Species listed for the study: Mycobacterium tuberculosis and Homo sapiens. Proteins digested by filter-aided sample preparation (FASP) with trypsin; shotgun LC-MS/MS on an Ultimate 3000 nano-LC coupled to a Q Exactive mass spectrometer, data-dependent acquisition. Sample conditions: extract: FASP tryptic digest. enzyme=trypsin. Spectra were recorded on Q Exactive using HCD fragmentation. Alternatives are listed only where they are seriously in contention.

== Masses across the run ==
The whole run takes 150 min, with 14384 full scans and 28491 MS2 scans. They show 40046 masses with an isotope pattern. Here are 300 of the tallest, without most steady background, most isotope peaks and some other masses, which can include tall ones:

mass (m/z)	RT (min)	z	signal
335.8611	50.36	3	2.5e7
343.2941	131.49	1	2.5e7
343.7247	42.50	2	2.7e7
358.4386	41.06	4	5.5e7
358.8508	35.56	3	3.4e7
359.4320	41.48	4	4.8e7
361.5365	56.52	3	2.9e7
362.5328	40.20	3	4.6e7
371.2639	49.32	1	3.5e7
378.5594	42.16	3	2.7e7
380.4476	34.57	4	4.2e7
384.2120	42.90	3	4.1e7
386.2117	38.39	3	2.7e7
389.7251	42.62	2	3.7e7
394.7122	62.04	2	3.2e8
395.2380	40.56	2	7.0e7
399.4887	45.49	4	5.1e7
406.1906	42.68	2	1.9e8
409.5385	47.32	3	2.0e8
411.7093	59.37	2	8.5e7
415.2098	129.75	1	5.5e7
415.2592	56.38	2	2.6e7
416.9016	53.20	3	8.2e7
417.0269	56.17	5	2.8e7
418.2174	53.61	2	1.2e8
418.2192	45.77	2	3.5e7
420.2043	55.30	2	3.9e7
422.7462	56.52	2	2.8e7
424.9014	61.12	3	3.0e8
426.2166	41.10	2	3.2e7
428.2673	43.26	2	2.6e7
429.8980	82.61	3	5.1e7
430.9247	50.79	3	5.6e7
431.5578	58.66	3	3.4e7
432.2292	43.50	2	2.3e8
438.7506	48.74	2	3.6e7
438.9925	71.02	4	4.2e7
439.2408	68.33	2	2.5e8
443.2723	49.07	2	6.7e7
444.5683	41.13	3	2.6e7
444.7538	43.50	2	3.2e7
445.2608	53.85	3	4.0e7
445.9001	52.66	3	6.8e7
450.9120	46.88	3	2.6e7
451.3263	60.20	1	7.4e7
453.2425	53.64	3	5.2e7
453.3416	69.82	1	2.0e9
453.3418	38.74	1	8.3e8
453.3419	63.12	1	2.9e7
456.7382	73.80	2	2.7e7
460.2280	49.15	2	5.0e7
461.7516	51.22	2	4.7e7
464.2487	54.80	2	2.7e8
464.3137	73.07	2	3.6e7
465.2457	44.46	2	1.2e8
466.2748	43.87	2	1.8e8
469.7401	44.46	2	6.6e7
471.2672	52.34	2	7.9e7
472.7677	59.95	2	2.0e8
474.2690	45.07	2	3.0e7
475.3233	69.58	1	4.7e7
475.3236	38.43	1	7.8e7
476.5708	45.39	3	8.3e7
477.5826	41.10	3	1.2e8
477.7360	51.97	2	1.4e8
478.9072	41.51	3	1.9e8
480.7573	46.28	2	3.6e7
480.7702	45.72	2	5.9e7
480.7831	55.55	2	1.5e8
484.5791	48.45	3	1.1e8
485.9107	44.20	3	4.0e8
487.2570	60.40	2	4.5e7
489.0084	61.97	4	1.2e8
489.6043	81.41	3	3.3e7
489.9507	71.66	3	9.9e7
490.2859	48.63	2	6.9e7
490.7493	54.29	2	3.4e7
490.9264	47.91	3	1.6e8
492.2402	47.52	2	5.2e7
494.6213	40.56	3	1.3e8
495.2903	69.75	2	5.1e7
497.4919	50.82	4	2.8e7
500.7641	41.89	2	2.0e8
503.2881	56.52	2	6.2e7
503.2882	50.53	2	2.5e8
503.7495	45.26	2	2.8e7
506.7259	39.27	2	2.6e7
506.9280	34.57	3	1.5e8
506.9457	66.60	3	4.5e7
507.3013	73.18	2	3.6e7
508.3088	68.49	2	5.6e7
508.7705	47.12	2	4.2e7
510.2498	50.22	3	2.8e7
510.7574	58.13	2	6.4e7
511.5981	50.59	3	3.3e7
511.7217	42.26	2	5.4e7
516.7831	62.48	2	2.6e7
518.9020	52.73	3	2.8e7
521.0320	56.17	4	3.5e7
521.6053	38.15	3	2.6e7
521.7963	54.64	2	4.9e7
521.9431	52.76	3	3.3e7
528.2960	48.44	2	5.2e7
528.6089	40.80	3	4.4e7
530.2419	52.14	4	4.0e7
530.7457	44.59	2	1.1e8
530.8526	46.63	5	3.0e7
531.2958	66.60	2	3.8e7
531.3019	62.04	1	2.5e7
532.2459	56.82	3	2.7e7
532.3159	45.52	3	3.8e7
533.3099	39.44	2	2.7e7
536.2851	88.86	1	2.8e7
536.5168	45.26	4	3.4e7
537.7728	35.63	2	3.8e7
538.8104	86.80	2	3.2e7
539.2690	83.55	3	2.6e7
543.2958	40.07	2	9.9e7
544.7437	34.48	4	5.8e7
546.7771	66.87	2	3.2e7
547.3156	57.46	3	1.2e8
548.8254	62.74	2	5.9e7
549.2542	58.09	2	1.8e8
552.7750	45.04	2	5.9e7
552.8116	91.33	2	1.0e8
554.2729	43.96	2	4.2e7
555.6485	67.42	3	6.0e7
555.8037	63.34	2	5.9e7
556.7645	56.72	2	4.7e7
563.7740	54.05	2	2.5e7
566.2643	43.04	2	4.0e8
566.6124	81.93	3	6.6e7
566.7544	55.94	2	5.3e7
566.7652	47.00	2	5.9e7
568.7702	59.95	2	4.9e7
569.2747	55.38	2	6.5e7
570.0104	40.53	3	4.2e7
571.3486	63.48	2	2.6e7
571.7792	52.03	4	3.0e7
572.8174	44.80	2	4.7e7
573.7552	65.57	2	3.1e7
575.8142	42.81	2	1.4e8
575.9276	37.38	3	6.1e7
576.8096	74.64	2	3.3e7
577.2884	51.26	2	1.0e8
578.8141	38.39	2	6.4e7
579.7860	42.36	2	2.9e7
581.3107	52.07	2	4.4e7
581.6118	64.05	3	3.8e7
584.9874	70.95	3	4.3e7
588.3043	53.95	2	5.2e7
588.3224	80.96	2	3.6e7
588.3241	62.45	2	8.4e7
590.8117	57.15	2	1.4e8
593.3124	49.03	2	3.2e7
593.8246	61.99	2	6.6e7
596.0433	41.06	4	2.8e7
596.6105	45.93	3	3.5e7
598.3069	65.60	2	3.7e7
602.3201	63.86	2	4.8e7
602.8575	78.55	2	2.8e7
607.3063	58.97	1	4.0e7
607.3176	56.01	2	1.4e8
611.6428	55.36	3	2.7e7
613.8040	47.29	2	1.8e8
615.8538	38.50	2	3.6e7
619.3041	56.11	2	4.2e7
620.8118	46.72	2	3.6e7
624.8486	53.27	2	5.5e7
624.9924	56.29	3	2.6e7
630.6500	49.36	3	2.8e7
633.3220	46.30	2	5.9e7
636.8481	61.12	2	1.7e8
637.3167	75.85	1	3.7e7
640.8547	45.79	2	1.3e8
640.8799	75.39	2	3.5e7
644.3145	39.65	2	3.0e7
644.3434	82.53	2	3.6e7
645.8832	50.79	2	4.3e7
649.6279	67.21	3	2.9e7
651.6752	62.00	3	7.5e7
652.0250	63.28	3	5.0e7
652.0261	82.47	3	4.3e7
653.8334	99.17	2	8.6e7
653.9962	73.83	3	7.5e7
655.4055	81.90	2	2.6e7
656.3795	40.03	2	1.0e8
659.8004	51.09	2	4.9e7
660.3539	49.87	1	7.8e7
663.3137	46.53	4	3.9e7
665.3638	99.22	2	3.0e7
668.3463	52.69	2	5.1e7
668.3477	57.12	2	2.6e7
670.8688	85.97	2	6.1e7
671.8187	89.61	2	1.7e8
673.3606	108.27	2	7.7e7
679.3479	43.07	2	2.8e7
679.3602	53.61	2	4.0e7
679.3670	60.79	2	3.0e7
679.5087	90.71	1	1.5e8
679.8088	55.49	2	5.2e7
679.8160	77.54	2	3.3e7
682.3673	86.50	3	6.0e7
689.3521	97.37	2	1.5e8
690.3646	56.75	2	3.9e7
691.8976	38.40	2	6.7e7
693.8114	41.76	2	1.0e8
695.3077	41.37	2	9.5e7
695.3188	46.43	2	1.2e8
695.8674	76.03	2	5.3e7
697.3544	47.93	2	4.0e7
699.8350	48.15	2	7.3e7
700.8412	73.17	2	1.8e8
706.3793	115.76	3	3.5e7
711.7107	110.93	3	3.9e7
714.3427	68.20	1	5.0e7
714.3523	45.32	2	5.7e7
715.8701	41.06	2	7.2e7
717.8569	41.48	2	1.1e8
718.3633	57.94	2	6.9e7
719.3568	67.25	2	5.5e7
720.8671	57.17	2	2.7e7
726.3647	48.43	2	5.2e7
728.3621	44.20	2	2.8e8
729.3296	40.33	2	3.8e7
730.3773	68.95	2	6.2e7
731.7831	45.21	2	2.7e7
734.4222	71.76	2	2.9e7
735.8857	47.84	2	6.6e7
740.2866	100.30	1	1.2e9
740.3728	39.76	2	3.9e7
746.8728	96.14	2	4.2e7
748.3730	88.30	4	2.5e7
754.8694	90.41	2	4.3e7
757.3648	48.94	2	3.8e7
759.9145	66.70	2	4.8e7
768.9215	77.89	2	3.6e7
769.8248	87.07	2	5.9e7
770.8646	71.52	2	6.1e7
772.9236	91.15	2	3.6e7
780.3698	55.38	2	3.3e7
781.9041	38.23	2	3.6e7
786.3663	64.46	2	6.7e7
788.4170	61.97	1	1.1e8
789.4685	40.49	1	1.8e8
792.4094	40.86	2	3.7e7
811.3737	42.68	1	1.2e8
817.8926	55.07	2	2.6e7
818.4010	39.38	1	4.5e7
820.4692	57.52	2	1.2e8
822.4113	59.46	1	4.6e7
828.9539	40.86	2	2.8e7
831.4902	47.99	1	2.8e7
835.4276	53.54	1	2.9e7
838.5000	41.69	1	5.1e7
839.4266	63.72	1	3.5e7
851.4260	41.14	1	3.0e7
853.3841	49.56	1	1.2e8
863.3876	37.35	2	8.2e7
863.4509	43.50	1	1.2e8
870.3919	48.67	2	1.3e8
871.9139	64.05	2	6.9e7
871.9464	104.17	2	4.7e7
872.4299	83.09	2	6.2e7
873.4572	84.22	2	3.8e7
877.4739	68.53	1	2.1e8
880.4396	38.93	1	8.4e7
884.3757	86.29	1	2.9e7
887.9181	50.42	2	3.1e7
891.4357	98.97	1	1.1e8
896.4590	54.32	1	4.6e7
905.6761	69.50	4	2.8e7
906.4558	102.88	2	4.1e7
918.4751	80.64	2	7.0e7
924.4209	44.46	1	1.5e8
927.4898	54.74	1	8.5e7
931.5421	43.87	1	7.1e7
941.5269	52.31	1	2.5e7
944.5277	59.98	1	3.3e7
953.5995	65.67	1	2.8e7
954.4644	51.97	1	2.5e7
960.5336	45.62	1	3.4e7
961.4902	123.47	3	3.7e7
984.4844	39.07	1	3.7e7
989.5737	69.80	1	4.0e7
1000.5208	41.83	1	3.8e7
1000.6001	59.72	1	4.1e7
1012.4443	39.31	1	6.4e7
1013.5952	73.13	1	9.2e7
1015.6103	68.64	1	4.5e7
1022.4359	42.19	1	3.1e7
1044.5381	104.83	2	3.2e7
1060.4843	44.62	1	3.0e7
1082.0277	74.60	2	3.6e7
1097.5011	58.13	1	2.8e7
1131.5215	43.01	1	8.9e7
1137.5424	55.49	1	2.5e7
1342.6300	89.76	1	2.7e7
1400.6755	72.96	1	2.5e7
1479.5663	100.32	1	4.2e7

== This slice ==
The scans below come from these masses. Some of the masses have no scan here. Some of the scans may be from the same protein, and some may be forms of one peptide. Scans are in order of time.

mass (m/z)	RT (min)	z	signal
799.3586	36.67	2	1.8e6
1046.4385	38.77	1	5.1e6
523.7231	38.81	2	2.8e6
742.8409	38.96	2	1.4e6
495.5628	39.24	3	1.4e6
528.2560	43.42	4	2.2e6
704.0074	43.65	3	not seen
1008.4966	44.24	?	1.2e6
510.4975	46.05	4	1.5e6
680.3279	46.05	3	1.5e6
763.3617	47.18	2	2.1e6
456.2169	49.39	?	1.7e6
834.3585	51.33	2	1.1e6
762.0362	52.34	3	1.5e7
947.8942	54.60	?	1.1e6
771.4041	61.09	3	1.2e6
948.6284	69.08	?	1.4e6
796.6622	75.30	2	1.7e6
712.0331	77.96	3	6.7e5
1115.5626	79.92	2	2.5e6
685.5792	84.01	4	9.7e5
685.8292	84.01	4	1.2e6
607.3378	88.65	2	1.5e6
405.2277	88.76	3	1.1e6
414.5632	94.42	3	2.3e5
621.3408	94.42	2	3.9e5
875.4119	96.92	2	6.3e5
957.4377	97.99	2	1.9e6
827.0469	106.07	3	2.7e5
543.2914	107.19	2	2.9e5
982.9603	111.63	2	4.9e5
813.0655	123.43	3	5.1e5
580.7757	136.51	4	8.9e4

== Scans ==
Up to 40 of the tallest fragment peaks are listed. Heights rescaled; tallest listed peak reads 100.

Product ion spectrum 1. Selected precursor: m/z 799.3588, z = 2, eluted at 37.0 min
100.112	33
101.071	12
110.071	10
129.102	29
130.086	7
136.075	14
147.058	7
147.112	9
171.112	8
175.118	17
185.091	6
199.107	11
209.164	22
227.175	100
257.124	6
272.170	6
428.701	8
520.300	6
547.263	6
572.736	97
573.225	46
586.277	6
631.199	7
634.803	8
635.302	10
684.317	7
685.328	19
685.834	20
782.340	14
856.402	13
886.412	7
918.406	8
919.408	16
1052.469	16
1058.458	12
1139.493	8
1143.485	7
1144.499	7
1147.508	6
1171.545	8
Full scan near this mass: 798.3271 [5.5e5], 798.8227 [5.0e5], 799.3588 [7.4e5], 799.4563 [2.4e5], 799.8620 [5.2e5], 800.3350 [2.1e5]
Fragment annotation:
* 147.112 = y1+
* 1052.469 = y8+
* 1139.493 = y9+
* 129.102 = y1-H2O+
* 130.086 = y1-NH3+
* 185.091 = b2-H2O+
* 101.071 = imm(Q)
Sequence: TTQQSPEDC[Propionamide]DFKK
Confidence in the match: 35%
Protein: Cathelicidin antimicrobial peptide (CAMP, P49913), if the peptide is right

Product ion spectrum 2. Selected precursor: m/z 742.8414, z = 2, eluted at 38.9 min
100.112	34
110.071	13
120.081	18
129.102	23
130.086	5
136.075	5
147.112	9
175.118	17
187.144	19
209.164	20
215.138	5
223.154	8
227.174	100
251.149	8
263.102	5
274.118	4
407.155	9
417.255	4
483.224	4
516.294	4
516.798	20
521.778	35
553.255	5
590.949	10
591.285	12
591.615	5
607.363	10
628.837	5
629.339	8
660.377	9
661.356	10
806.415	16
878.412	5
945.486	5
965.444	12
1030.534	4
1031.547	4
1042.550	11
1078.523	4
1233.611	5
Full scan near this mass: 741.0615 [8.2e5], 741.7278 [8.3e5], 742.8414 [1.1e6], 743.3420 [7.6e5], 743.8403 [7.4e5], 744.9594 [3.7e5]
Fragment annotation:
* 175.118 = y1+
* 417.255 = y3+
* 660.377 = y5+
* 878.412 = y7+
* 965.444 = y8+
* 483.224 = y8++
* 1078.523 = y9+
* 407.155 = b4+
* 274.118 = b3-H2O+
* 120.081 = imm(F)
Sequence: GSFDISCDKDNKR
Confidence in the match: 99%
Protein: Cathelicidin antimicrobial peptide (CAMP, P49913)

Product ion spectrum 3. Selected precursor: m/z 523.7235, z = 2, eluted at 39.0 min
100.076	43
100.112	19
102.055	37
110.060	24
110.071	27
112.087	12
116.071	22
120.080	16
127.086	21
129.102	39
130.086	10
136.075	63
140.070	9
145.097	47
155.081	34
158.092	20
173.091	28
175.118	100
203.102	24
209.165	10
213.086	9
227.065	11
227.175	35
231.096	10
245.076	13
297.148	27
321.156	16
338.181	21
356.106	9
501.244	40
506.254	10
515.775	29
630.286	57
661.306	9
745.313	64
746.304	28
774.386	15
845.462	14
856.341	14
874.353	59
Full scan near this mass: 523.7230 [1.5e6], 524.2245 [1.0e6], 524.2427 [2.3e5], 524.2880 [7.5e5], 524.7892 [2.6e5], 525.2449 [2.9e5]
Fragment annotation:
* 175.118 = y1+
* 338.181 = y2+
* 501.244 = y3+
* 630.286 = y4+
* 745.313 = y5+
* 874.353 = y6+
* 173.091 = b2+
* 158.092 = y1-NH3+
* 321.156 = y2-NH3+
* 856.341 = y6-H2O+
* 155.081 = b2-H2O+
* 145.097 = a2+
* 203.102 = int. TE-CO
* 213.086 = int. TE-H2O
* 227.065 = int. ED-H2O
* 231.096 = int. TE
* 245.076 = int. ED
* 102.055 = imm(E)
* 112.087 = imm(R-NH3)
* 136.075 = imm(Y)
Sequence: ATEDEYYR
Confidence in the match: 99%
Protein: Cystatin-S (CST4, P01036) (or a close relative)

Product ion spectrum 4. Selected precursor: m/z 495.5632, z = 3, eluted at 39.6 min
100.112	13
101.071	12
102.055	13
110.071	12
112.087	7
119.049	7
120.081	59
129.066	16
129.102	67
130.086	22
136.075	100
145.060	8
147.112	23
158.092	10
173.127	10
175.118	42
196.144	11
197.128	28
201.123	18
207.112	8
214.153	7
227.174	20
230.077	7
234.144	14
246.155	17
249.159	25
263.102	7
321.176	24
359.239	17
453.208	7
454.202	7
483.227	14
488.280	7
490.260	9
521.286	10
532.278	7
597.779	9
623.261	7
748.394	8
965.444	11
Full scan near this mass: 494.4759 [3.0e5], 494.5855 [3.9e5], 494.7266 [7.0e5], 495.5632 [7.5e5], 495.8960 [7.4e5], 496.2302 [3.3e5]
Same neutral mass as scan 2, in a different charge state. Shared peaks include that scan's y1+, y8+ and y8++.
Fragment annotation:
* 175.118 = y1+
* 532.278 = y4+
* 965.444 = y8+
* 483.227 = y8++
* 145.060 = b2+
* 158.092 = y1-NH3+
* 112.087 = imm(R-NH3)
* 120.081 = imm(F)
Sequence: GSFDISCDKDNKR
Confidence in the match: 90%
Protein: Cathelicidin antimicrobial peptide (CAMP, P49913)

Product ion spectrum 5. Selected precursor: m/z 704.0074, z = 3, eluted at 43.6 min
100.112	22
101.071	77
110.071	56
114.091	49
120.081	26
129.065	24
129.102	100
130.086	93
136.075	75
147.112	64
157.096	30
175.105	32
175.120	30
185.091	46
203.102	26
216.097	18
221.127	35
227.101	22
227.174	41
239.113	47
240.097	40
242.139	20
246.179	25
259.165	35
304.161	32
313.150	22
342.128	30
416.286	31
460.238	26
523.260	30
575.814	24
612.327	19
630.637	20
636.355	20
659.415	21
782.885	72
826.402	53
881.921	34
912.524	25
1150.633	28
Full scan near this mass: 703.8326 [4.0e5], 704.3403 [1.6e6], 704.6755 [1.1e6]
Fragment annotation:
* 147.112 = y1+
* 246.179 = y2+
* 416.286 = y4+
* 612.327 = y10++
* 782.885 = y13++
* 826.402 = y14++
* 203.102 = b2+
* 129.102 = y1-H2O+
* 130.086 = y1-NH3+
* 881.921 = y15-NH3++
* 185.091 = b2-H2O+
* 313.150 = b3-H2O+
* 175.105 = a2+
* 342.128 = int. PED
* 101.071 = imm(Q)
* 120.081 = imm(F)
Sequence: TTQQSPEDC[Propionamide]DFKKDGLVK
Confidence in the match: 35%
Protein: Cathelicidin antimicrobial peptide (CAMP, P49913), if the peptide is right

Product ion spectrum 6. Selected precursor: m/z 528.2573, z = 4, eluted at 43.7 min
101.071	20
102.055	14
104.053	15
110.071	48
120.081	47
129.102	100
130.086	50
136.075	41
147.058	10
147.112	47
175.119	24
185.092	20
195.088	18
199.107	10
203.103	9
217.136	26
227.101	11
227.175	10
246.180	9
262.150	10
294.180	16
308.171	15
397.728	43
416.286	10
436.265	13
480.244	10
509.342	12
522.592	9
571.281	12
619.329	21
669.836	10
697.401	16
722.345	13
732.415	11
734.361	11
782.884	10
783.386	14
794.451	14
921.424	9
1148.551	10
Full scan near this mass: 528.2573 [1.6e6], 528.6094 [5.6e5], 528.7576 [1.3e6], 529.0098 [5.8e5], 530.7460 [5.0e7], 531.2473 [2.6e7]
Fragment annotation:
* 147.112 = y1+
* 246.180 = y2+
* 416.286 = y4+
* 669.836 = y11++
* 734.361 = y12++
* 782.884 = y13++
* 203.103 = b2+
* 129.102 = y1-H2O+
* 130.086 = y1-NH3+
* 185.092 = b2-H2O+
* 101.071 = imm(Q)
* 102.055 = imm(E)
* 120.081 = imm(F)
* 783.386 = y13++ isotope
Sequence: TTQQSPEDC[Propionamide]DFKKDGLVK
Confidence in the match: 35%
Protein: Cathelicidin antimicrobial peptide (CAMP, P49913), if the peptide is right

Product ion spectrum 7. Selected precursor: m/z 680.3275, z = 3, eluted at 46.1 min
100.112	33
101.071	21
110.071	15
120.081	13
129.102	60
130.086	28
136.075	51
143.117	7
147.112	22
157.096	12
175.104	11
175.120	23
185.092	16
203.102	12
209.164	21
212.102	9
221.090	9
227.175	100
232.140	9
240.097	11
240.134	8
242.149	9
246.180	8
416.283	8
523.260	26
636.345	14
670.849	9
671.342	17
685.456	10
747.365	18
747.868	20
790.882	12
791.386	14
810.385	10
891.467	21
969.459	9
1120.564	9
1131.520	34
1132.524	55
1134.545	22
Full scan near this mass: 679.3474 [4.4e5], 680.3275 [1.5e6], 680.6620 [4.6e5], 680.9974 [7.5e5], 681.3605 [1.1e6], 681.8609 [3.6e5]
Fragment annotation:
* 147.112 = y1+
* 246.180 = y2+
* 416.283 = y4+
* 747.365 = y13++
* 790.882 = y14++
* 969.459 = y17++
* 203.102 = b2+
* 129.102 = y1-H2O+
* 130.086 = y1-NH3+
* 185.092 = b2-H2O+
* 175.104 = a2+
* 101.071 = imm(Q)
* 120.081 = imm(F)
* 747.868 = y13++ isotope
* 791.386 = y14++ isotope
Sequence: TTQQSPEDCDFKKDGLVK
Confidence in the match: 90%
Protein: Cathelicidin antimicrobial peptide (CAMP, P49913)

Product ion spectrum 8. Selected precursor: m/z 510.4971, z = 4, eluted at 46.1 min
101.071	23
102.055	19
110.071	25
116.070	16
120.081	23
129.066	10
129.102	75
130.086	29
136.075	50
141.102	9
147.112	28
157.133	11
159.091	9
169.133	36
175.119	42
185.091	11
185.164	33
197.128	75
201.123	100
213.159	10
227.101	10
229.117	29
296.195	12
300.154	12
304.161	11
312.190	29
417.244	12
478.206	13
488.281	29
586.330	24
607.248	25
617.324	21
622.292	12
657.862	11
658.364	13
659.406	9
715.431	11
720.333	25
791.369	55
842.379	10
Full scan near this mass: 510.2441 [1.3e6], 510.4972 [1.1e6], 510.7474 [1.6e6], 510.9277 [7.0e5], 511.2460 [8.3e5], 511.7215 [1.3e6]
Fragment annotation:
* 147.112 = y1+
* 659.406 = y6+
* 312.190 = y8+++
* 129.102 = y1-H2O+
* 130.086 = y1-NH3+
* 185.091 = b2-H2O+
* 101.071 = imm(Q)
* 102.055 = imm(E)
* 120.081 = imm(F)
Sequence: TTQQSPEDCDFKKDGLVK
Confidence in the match: 60%
Protein: Cathelicidin antimicrobial peptide (CAMP, P49913), if the peptide is right

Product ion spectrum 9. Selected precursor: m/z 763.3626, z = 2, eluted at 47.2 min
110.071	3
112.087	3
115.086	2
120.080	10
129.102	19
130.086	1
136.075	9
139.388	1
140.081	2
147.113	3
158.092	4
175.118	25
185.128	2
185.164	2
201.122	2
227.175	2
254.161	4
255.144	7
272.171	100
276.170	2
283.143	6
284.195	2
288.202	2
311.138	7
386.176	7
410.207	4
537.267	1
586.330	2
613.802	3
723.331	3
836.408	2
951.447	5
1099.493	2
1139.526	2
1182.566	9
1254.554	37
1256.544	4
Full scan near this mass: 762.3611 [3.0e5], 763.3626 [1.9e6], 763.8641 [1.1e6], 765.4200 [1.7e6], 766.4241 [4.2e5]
Fragment annotation: no assignments
Sequence: unassigned

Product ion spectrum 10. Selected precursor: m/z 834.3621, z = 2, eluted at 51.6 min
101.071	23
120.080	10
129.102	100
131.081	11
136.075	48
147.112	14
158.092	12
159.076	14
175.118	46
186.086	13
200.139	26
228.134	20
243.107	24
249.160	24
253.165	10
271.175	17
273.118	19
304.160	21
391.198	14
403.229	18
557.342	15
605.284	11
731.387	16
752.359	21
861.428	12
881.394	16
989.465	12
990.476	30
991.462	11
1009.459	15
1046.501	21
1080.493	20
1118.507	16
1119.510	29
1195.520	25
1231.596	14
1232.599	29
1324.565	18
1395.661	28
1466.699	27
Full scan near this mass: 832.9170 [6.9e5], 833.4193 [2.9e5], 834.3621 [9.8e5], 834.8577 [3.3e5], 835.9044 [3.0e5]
Fragment annotation:
* 175.118 = y1+
* 304.160 = y2+
* 403.229 = y3+
* 605.284 = y5+
* 752.359 = y6+
* 881.394 = y7+
* 1009.459 = y8+
* 1080.493 = y9+
* 1195.520 = y10+
* 1324.565 = y11+
* 159.076 = b2+
* 273.118 = b3+
* 158.092 = y1-NH3+
* 131.081 = a2+
* 101.071 = imm(Q)
* 120.080 = imm(F)
Sequence: SANAEDAQEFSDVER
Confidence in the match: 90%
Protein: Protein S100-A14 (S100A14, Q9HCY8)

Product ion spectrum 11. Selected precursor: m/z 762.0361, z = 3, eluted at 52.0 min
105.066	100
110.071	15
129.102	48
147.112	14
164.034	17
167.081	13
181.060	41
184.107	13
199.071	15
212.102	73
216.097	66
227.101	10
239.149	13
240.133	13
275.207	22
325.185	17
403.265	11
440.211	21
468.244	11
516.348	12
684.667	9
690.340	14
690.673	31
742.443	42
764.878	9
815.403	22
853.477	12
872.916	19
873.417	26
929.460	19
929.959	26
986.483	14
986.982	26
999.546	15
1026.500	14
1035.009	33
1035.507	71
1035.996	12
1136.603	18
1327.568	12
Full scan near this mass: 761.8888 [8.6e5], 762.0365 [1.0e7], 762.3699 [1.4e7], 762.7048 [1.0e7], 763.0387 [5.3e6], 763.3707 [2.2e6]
Fragment annotation:
* 147.112 = y1+
* 275.207 = y2+
* 403.265 = y3+
* 516.348 = y4+
* 742.443 = y6+
* 999.546 = y8+
* 1136.603 = y9+
* 764.878 = y12++
* 815.403 = y13++
* 872.916 = y14++
* 929.460 = y15++
* 986.483 = y16++
* 1035.009 = y17++
* 690.340 = y17+++
* 216.097 = b2+
* 129.102 = y1-H2O+
* 853.477 = y7-NH3+
* 1026.500 = y17-NH3++
* 199.071 = b2-NH3+
* 325.185 = int. PNL
* 440.211 = int. PNLD
* 468.244 = int. QPEL
* 110.071 = imm(H)
* 690.673 = y17+++ isotope
* 873.417 = y14++ isotope
* 929.959 = y15++ isotope
* 986.982 = y16++ isotope
* 1035.507 = y17++ isotope
Sequence: SQPNLDTC[Propionamide]AFHEQPELQKK
Confidence in the match: 70%
Protein: Cystatin-S (CST4, P01036) (or a close relative), if the peptide is right

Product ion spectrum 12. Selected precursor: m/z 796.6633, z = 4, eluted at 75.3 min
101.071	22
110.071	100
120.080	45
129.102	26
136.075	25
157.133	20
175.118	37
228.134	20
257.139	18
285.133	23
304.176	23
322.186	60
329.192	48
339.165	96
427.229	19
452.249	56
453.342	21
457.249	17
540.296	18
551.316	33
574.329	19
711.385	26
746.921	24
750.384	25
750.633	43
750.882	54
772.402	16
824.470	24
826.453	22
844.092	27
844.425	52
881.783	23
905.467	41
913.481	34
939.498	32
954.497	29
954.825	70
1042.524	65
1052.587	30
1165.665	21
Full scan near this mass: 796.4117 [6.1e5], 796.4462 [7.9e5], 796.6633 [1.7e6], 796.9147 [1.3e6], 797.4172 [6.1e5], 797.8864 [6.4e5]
Fragment annotation:
* 175.118 = y1+
* 746.921 = y11++
* 844.092 = y20+++
* 881.783 = y21+++
* 905.467 = y22+++
* 954.497 = y23+++
* 750.384 = y24++++
* 322.186 = b3+
* 540.296 = b5+
* 304.176 = b3-H2O+
* 157.133 = a2+
* 101.071 = imm(Q)
* 110.071 = imm(H)
* 120.080 = imm(F)
* 136.075 = imm(Y)
* 750.633 = y24++++ isotope
* 750.882 = y24++++ 2nd isotope
* 844.425 = y20+++ isotope
* 954.825 = y23+++ isotope
Sequence: ALHFAISEYNKATEDEYYRRPLQVLR isolated at M+1
Confidence in the match: 60%
Protein: Cystatin-S (CST4, P01036), if the peptide is right

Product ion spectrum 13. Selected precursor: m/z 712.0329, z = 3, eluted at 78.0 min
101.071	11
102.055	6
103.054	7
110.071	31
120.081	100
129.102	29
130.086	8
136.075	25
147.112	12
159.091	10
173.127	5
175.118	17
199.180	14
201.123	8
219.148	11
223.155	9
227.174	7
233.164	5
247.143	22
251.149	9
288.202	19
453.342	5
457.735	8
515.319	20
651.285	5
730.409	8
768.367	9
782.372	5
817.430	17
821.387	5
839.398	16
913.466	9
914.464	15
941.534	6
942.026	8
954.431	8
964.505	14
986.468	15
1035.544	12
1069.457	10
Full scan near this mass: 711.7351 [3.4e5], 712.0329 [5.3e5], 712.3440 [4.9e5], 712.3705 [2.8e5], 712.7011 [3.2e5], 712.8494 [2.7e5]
Fragment annotation:
* 147.112 = y1+
* 515.319 = y5+
* 730.409 = y7+
* 817.430 = y8+
* 964.505 = y9+
* 1035.544 = y10+
* 782.372 = b8+
* 839.398 = b9+
* 986.468 = b10+
* 129.102 = y1-H2O+
* 130.086 = y1-NH3+
* 201.123 = y2-NH3+
* 651.285 = b7-H2O+
* 821.387 = b9-H2O+
* 101.071 = imm(Q)
* 110.071 = imm(H)
* 120.081 = imm(F)
Sequence: GHSQGTTIGFIAFSTNPSLAK
Confidence in the match: 90%
Protein: Gastric triacylglycerol lipase (LIPF, P07098)

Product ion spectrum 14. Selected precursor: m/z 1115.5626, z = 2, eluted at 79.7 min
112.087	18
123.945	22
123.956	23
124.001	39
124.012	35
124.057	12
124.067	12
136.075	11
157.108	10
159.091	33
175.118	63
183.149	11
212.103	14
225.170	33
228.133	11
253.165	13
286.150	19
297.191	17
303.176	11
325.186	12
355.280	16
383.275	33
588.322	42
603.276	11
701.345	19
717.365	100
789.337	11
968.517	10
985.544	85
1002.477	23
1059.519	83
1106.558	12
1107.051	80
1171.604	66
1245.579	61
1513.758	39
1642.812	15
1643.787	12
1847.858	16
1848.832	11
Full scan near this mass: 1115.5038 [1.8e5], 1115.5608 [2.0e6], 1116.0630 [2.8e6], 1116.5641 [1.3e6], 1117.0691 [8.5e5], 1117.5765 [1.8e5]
Fragment annotation:
* 175.118 = y1+
* 303.176 = y2+
* 588.322 = y4+
* 717.365 = y5+
* 1059.519 = y8+
* 1245.579 = y10+
* 1847.858 = y16+
* 383.275 = b3+
* 985.544 = b9+
* 1171.604 = b11+
* 1513.758 = b14+
* 1642.812 = b15+
* 157.108 = y1-H2O+
* 286.150 = y2-NH3+
* 253.165 = b2-NH3+
* 968.517 = b9-NH3+
* 355.280 = a3+
* 1106.558 = p-H2O++
* 1107.051 = p-NH3++
* 212.103 = int. PGG
* 228.133 = int. LN
* 325.186 = int. IPGG
* 603.276 = int. PGGIYD
* 112.087 = imm(R-NH3)
* 136.075 = imm(Y)
* 159.091 = imm(W)
Sequence: RIIPGGIYDADLNDEWVQR
Confidence in the match: 90%
Protein: Cystatin-S (CST4, P01036)

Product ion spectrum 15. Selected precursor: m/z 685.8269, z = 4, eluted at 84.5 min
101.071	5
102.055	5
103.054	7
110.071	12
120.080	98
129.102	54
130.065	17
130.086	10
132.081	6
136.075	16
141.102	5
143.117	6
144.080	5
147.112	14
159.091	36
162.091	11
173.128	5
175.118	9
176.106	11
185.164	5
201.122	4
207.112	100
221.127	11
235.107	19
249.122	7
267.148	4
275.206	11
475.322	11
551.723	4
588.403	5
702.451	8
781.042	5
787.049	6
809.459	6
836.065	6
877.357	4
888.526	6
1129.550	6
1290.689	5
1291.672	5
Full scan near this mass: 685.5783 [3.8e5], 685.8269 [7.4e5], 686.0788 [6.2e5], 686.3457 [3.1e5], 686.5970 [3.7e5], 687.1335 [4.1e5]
Fragment annotation:
* 147.112 = y1+
* 275.206 = y2+
* 475.322 = y4+
* 588.403 = y5+
* 702.451 = y6+
* 888.526 = y7+
* 1290.689 = y10+
* 235.107 = b2+
* 129.102 = y1-H2O+
* 130.086 = y1-NH3+
* 207.112 = a2+
* 173.128 = int. LS-CO
* 201.122 = int. LS
* 221.127 = int. FT-CO
* 249.122 = int. FT
* 101.071 = imm(Q)
* 102.055 = imm(E)
* 110.071 = imm(H)
* 120.080 = imm(F)
* 159.091 = imm(W)
Sequence: SFFTDDDKQDHLSWEWNLSIKK isolated at M+1
Confidence in the match: 50%
Close rivals: SFFTDDDKQ[Deamidated]DHLSWEWNLSIKK 30%
Either deamidation, or the instrument picked a heavier isotope.
Protein: Rho GDP-dissociation inhibitor 2 (ARHGDIB, P52566), if the peptide is right

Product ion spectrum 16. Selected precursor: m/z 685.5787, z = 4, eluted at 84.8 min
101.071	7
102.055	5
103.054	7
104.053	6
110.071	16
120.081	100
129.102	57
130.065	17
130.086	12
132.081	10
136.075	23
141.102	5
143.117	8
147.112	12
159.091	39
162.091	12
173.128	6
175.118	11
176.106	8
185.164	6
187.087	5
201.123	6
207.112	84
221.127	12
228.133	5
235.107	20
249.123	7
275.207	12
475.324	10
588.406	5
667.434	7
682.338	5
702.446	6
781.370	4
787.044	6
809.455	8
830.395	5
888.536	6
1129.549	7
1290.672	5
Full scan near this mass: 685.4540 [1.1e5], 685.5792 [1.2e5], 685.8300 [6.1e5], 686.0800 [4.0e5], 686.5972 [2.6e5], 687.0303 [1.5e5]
Fragment annotation:
* 147.112 = y1+
* 275.207 = y2+
* 475.324 = y4+
* 588.406 = y5+
* 702.446 = y6+
* 888.536 = y7+
* 1290.672 = y10+
* 235.107 = b2+
* 129.102 = y1-H2O+
* 130.086 = y1-NH3+
* 207.112 = a2+
* 173.128 = int. LS-CO
* 201.123 = int. LS
* 221.127 = int. FT-CO
* 228.133 = int. NL
* 249.123 = int. FT
* 101.071 = imm(Q)
* 102.055 = imm(E)
* 110.071 = imm(H)
* 120.081 = imm(F)
* 159.091 = imm(W)
Sequence: SFFTDDDKQDHLSWEWNLSIKK
Confidence in the match: 90%
Protein: Rho GDP-dissociation inhibitor 2 (ARHGDIB, P52566)

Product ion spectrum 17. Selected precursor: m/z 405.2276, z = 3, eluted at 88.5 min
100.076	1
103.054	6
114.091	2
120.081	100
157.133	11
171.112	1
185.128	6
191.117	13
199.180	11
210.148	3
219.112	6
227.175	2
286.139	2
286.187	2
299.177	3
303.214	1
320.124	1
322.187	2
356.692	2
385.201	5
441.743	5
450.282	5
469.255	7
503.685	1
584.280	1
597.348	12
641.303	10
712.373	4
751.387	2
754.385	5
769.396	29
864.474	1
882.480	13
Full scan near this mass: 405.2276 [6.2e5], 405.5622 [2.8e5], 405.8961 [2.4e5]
Fragment annotation:
* 303.214 = y2+
* 450.282 = y3+
* 597.348 = y4+
* 299.177 = y4++
* 712.373 = y5+
* 356.692 = y5++
* 769.396 = y6+
* 385.201 = y6++
* 882.480 = y7+
* 441.743 = y7++
* 219.112 = b2+
* 286.187 = y2-NH3+
* 751.387 = y6-H2O+
* 864.474 = y7-H2O+
* 191.117 = a2+
* 157.133 = int. AL-CO
* 171.112 = int. LG
* 185.128 = int. AL
* 199.180 = int. LL-CO
* 227.175 = int. LL
* 286.139 = int. LGD
* 320.124 = int. GDF
* 120.081 = imm(F)
Sequence: FALLGDFFRK
Confidence in the match: 99%
Protein: Cathelicidin antimicrobial peptide (CAMP, P49913)

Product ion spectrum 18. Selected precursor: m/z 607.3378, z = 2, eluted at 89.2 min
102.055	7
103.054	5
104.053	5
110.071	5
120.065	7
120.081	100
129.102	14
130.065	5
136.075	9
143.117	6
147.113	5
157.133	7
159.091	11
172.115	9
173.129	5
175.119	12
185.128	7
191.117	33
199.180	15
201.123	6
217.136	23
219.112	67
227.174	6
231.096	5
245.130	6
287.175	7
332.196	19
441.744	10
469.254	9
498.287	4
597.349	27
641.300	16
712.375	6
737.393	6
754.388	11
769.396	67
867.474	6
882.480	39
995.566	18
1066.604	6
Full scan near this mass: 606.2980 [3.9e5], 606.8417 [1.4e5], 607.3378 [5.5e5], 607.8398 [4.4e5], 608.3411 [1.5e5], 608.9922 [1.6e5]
Same neutral mass as scan 17, at another charge. Shared peaks include scan 17's b2+, y4+, y5+, y6+, y7+ and y7++.
Fragment annotation:
* 147.113 = y1+
* 597.349 = y4+
* 712.375 = y5+
* 769.396 = y6+
* 882.480 = y7+
* 441.744 = y7++
* 995.566 = y8+
* 498.287 = y8++
* 1066.604 = y9+
* 219.112 = b2+
* 332.196 = b3+
* 129.102 = y1-H2O+
* 191.117 = a2+
* 157.133 = int. AL-CO
* 185.128 = int. AL
* 199.180 = int. LL-CO
* 227.174 = int. LL
* 120.081 = imm(F)
Sequence: FALLGDFFRK
Confidence in the match: 99%
Protein: Cathelicidin antimicrobial peptide (CAMP, P49913)

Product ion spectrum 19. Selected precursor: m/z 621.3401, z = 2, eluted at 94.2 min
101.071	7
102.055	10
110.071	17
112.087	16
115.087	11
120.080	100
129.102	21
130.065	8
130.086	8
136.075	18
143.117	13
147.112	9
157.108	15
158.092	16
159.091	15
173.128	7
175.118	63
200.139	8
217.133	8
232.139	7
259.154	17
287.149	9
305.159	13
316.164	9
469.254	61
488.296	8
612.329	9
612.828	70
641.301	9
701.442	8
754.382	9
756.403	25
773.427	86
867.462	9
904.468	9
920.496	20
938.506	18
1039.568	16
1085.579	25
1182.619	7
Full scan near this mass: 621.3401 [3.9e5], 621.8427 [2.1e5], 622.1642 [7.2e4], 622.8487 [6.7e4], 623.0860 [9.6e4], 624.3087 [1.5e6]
Fragment annotation:
* 175.118 = y1+
* 469.254 = y3+
* 641.301 = y5+
* 754.382 = y6+
* 867.462 = y7+
* 938.506 = y8+
* 1085.579 = y9+
* 488.296 = b4+
* 773.427 = b7+
* 920.496 = b8+
* 157.108 = y1-H2O+
* 158.092 = y1-NH3+
* 305.159 = y2-NH3+
* 287.149 = b2-NH3+
* 756.403 = b7-NH3+
* 612.329 = p-H2O++
* 612.828 = p-NH3++
* 112.087 = imm(R-NH3)
* 120.080 = imm(F)
Sequence: RFALLGDFFR
Confidence in the match: 99%
Protein: Cathelicidin antimicrobial peptide (CAMP, P49913)

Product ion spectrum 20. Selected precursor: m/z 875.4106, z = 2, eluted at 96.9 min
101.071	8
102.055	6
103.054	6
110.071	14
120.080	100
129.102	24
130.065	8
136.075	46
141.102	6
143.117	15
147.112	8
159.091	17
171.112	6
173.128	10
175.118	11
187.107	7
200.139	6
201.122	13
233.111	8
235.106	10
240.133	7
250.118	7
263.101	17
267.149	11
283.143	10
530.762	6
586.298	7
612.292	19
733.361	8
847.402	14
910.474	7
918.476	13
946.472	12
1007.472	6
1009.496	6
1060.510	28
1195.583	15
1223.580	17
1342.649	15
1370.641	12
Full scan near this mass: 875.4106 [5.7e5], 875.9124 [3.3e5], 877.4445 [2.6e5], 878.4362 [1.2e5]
Fragment annotation:
* 233.111 = y2+
* 586.298 = b5+
* 733.361 = b6+
* 847.402 = b8+
* 946.472 = b9+
* 1060.510 = b10+
* 530.762 = b10++
* 1223.580 = b11+
* 612.292 = b11++
* 1370.641 = b12+
* 918.476 = a9+
* 1195.583 = a11+
* 1342.649 = a12+
* 235.106 = int. FD-CO
* 263.101 = int. FD
* 101.071 = imm(Q)
* 102.055 = imm(E)
* 120.080 = imm(F)
* 136.075 = imm(Y)
Sequence: AREQTFGGVNYFFDV
Confidence in the match: 99%
Protein: Cystatin-S (CST4, P01036)

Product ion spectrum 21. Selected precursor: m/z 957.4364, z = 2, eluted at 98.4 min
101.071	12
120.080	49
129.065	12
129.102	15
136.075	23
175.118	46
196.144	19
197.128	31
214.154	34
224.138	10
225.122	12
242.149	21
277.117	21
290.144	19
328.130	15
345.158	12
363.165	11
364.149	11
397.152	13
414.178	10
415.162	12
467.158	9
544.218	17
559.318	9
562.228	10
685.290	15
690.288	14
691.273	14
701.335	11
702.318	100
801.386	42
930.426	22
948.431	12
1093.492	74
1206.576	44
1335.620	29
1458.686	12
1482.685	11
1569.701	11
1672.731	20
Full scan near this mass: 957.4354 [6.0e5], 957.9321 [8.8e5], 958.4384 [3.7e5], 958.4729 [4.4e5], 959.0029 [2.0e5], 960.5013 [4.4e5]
Fragment annotation:
* 175.118 = y1+
* 290.144 = y2+
* 702.318 = y5+
* 801.386 = y6+
* 930.426 = y7+
* 1093.492 = y8+
* 1206.576 = y9+
* 1335.620 = y10+
* 1482.685 = y11+
* 1672.731 = y13+
* 242.149 = b2+
* 345.158 = b3+
* 685.290 = y5-NH3+
* 224.138 = b2-H2O+
* 225.122 = b2-NH3+
* 328.130 = b3-NH3+
* 414.178 = b4-H2O+
* 415.162 = b4-NH3+
* 562.228 = b5-NH3+
* 690.288 = b6-H2O+
* 691.273 = b6-NH3+
* 101.071 = a1+
* 214.154 = a2+
* 948.431 = p-H2O++
* 197.128 = int. VP
* 277.117 = int. FE
* 364.149 = int. SFE
* 467.158 = int. CSFE
* 120.080 = imm(F)
* 136.075 = imm(Y)
Sequence: QLCSFEIYEVPWEDR
Confidence in the match: 99%
Protein: Cystatin-S (CST4, P01036)

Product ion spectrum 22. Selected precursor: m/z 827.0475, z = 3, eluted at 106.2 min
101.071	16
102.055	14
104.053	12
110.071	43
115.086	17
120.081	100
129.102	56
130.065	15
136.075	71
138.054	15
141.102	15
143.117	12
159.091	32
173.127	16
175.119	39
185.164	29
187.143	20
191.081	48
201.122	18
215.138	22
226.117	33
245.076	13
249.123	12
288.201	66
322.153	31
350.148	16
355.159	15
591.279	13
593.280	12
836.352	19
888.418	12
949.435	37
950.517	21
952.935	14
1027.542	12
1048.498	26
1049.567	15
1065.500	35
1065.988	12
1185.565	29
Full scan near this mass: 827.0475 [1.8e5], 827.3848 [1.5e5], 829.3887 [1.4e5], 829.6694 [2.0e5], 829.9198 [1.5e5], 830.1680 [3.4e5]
Fragment annotation:
* 175.119 = y1+
* 288.201 = y2+
* 836.352 = y7+
* 949.435 = y8+
* 1048.498 = y9+
* 1185.565 = y10+
* 593.280 = y10++
* 888.418 = y16++
* 952.935 = y17++
* 1065.500 = y19++
* 350.148 = b2+
* 322.153 = a2+
* 226.117 = int. PQ
* 245.076 = int. ED
* 355.159 = int. PQE
* 101.071 = imm(Q)
* 102.055 = imm(E)
* 110.071 = imm(H)
* 136.075 = imm(Y)
* 159.091 = imm(W)
Sequence: YWPQEAGEYAVHVLCNSEDIR
Confidence in the match: 90%
Protein: Filamin-A (FLNA, P21333)

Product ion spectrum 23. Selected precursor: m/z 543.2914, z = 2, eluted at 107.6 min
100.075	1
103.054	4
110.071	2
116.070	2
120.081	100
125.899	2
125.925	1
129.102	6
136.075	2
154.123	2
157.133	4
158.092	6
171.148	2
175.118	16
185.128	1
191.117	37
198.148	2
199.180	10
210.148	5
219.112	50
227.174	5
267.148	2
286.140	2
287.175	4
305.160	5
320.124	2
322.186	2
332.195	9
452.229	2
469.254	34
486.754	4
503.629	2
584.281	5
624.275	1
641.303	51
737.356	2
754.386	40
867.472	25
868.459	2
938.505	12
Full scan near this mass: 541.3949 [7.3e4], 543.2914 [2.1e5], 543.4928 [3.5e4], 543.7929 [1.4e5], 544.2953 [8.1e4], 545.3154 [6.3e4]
Against scan 17, this peptide measures about 128.09 Da lighter. Recurring here: scan 17's b2+. Shifted by that mass: that scan's y2+ to 175.118 (y1+ here), y3+ to 322.186 (y2+ here), y4+ to 469.254 (y3+ here), y5+ to 584.281 (y4+ here), y6+ to 641.303 (y5+ here).
Fragment annotation:
* 175.118 = y1+
* 322.186 = y2+
* 469.254 = y3+
* 584.281 = y4+
* 641.303 = y5+
* 754.386 = y6+
* 867.472 = y7+
* 938.505 = y8+
* 219.112 = b2+
* 332.195 = b3+
* 158.092 = y1-NH3+
* 305.160 = y2-NH3+
* 452.229 = y3-NH3+
* 624.275 = y5-NH3+
* 737.356 = y6-NH3+
* 191.117 = a2+
* 157.133 = int. AL-CO
* 185.128 = int. AL
* 199.180 = int. LL-CO
* 227.174 = int. LL
* 286.140 = int. LGD
* 320.124 = int. GDF
* 120.081 = imm(F)
Sequence: FALLGDFFR
Confidence in the match: 99%
Protein: Cathelicidin antimicrobial peptide (CAMP, P49913)

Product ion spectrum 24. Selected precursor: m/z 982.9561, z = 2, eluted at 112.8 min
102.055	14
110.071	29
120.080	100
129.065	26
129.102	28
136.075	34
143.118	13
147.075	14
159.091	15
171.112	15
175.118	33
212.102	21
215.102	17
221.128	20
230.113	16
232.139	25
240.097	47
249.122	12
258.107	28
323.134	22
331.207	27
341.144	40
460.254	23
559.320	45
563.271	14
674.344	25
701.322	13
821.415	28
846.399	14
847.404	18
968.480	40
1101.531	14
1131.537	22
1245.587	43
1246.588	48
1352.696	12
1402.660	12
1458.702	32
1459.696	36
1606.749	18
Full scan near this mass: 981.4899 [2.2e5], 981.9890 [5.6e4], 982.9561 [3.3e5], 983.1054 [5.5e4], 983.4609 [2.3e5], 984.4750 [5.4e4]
Fragment annotation:
* 175.118 = y1+
* 232.139 = y2+
* 331.207 = y3+
* 460.254 = y4+
* 559.320 = y5+
* 674.344 = y6+
* 821.415 = y7+
* 968.480 = y8+
* 1131.537 = y9+
* 1402.660 = y12+
* 1459.696 = y13+
* 1606.749 = y14+
* 258.107 = b2+
* 240.097 = b2-H2O+
* 341.144 = b3-H2O+
* 701.322 = b7-H2O+
* 102.055 = a1+
* 230.113 = a2+
* 215.102 = int. VN[Deamidated]
* 221.128 = int. TF-CO
* 249.122 = int. TF
* 120.080 = imm(F)
* 136.075 = imm(Y)
Sequence: EQTFGGVN[Deamidated]YFFDVEVGR
Confidence in the match: 95%
Protein: Cystatin-S (CST4, P01036)

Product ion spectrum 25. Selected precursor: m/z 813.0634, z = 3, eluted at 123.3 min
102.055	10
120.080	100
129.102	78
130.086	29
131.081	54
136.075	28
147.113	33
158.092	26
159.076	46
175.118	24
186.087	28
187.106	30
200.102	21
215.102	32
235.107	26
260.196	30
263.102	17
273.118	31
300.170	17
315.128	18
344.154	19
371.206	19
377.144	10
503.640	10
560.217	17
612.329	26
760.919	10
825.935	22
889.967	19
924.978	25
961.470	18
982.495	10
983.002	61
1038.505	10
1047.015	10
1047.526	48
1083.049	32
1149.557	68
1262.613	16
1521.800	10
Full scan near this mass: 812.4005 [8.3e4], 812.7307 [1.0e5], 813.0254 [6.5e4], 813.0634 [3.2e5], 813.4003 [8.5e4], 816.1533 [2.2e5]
Fragment annotation:
* 147.113 = y1+
* 260.196 = y2+
* 760.919 = y13++
* 924.978 = y16++
* 982.495 = y17++
* 1047.015 = y18++
* 159.076 = b2+
* 273.118 = b3+
* 344.154 = b4+
* 129.102 = y1-H2O+
* 130.086 = y1-NH3+
* 1038.505 = y18-NH3++
* 131.081 = a2+
* 315.128 = int. NAE
* 102.055 = imm(E)
* 120.080 = imm(F)
* 983.002 = y17++ isotope
Sequence: SANAEDAQEFSDVERAIETLIK isolated at M+1
Confidence in the match: 20%
Close rivals: SANAEDAQ[Deamidated]EFSDVERAIETLIK 15%
Protein: Protein S100-A14 (S100A14, Q9HCY8), if the peptide is right

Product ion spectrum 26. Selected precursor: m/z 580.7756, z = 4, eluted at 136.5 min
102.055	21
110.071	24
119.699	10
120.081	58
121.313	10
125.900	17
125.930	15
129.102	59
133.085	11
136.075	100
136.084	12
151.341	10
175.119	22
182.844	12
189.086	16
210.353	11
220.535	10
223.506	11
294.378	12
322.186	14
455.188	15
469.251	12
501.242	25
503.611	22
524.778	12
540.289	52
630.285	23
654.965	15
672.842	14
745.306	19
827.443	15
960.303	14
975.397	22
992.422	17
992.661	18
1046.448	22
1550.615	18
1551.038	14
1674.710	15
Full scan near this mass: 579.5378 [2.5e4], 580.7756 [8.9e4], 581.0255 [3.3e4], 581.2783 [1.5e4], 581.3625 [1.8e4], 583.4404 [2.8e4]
Against scan 3, this peptide measures about 1273.64 Da heavier. The peaks in common include scan 3's y1+, y3+, y4+ and y5+.
Fragment annotation:
* 175.119 = y1+
* 501.242 = y3+
* 630.285 = y4+
* 745.306 = y5+
* 975.397 = y7+
* 1046.448 = y8+
* 322.186 = b3+
* 469.251 = b4+
* 540.289 = b5+
* 102.055 = imm(E)
* 110.071 = imm(H)
* 120.081 = imm(F)
* 136.075 = imm(Y)
Sequence: ALHFAISEYNKATEDEYYR
Confidence in the match: 99%
Protein: Cystatin-S (CST4, P01036)

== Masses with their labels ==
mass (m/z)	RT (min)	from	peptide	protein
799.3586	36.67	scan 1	TTQQSPEDC[Propionamide]DFKK (only a guess)	CAMP, if the peptide is right
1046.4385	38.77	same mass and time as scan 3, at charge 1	ATEDEYYR	CST4 (or a close relative)
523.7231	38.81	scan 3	ATEDEYYR	CST4 (or a close relative)
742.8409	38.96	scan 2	GSFDISCDKDNKR	CAMP
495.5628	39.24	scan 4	GSFDISCDKDNKR	CAMP
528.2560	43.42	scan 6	TTQQSPEDC[Propionamide]DFKKDGLVK (only a guess)	CAMP, if the peptide is right
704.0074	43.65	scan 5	TTQQSPEDC[Propionamide]DFKKDGLVK (only a guess)	CAMP, if the peptide is right
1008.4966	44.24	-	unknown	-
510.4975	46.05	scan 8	TTQQSPEDCDFKKDGLVK (uncertain)	CAMP, if the peptide is right
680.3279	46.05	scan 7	TTQQSPEDCDFKKDGLVK	CAMP
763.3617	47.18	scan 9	unknown	-
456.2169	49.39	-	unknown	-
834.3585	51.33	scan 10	SANAEDAQEFSDVER	S100A14
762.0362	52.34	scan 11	SQPNLDTC[Propionamide]AFHEQPELQKK (uncertain)	CST4 (or a close relative), if the peptide is right
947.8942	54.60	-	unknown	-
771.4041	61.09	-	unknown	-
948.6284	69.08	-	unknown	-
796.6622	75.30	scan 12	ALHFAISEYNKATEDEYYRRPLQVLR isolated at M+1 (uncertain)	CST4, if the peptide is right
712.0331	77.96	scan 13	GHSQGTTIGFIAFSTNPSLAK	LIPF
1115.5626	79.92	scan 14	RIIPGGIYDADLNDEWVQR	CST4
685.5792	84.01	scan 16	SFFTDDDKQDHLSWEWNLSIKK	ARHGDIB
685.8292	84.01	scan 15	SFFTDDDKQDHLSWEWNLSIKK isolated at M+1 (uncertain)	ARHGDIB, if the peptide is right
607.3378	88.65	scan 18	FALLGDFFRK	CAMP
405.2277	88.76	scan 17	FALLGDFFRK	CAMP
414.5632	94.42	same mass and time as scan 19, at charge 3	RFALLGDFFR	CAMP
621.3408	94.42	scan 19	RFALLGDFFR	CAMP
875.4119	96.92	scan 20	AREQTFGGVNYFFDV	CST4
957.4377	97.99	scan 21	QLCSFEIYEVPWEDR	CST4
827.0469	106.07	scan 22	YWPQEAGEYAVHVLCNSEDIR	FLNA
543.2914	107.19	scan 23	FALLGDFFR	CAMP
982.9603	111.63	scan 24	EQTFGGVN[Deamidated]YFFDVEVGR	CST4
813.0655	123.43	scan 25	SANAEDAQEFSDVERAIETLIK isolated at M+1 (only a guess)	S100A14, if the peptide is right
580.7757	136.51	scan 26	ALHFAISEYNKATEDEYYR	CST4

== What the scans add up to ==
- Scans 2, 4, 7, 17, 18, 19 and 23: 5 peptides of Cathelicidin antimicrobial peptide (CAMP, P49913). These scans cover residues 89-106 and 119-141 of its 170 residues. Scans 1, 5, 6 and 8 may belong here too.
- Scans 3, 14, 20, 21, 24 and 26: 6 peptides of Cystatin-S (CST4, P01036). These scans cover residues 28-65, 73-91 and 116-130 of its 141 residues. 1 of the peptides could also come from a close relative. Scans 11 and 12 may belong here too.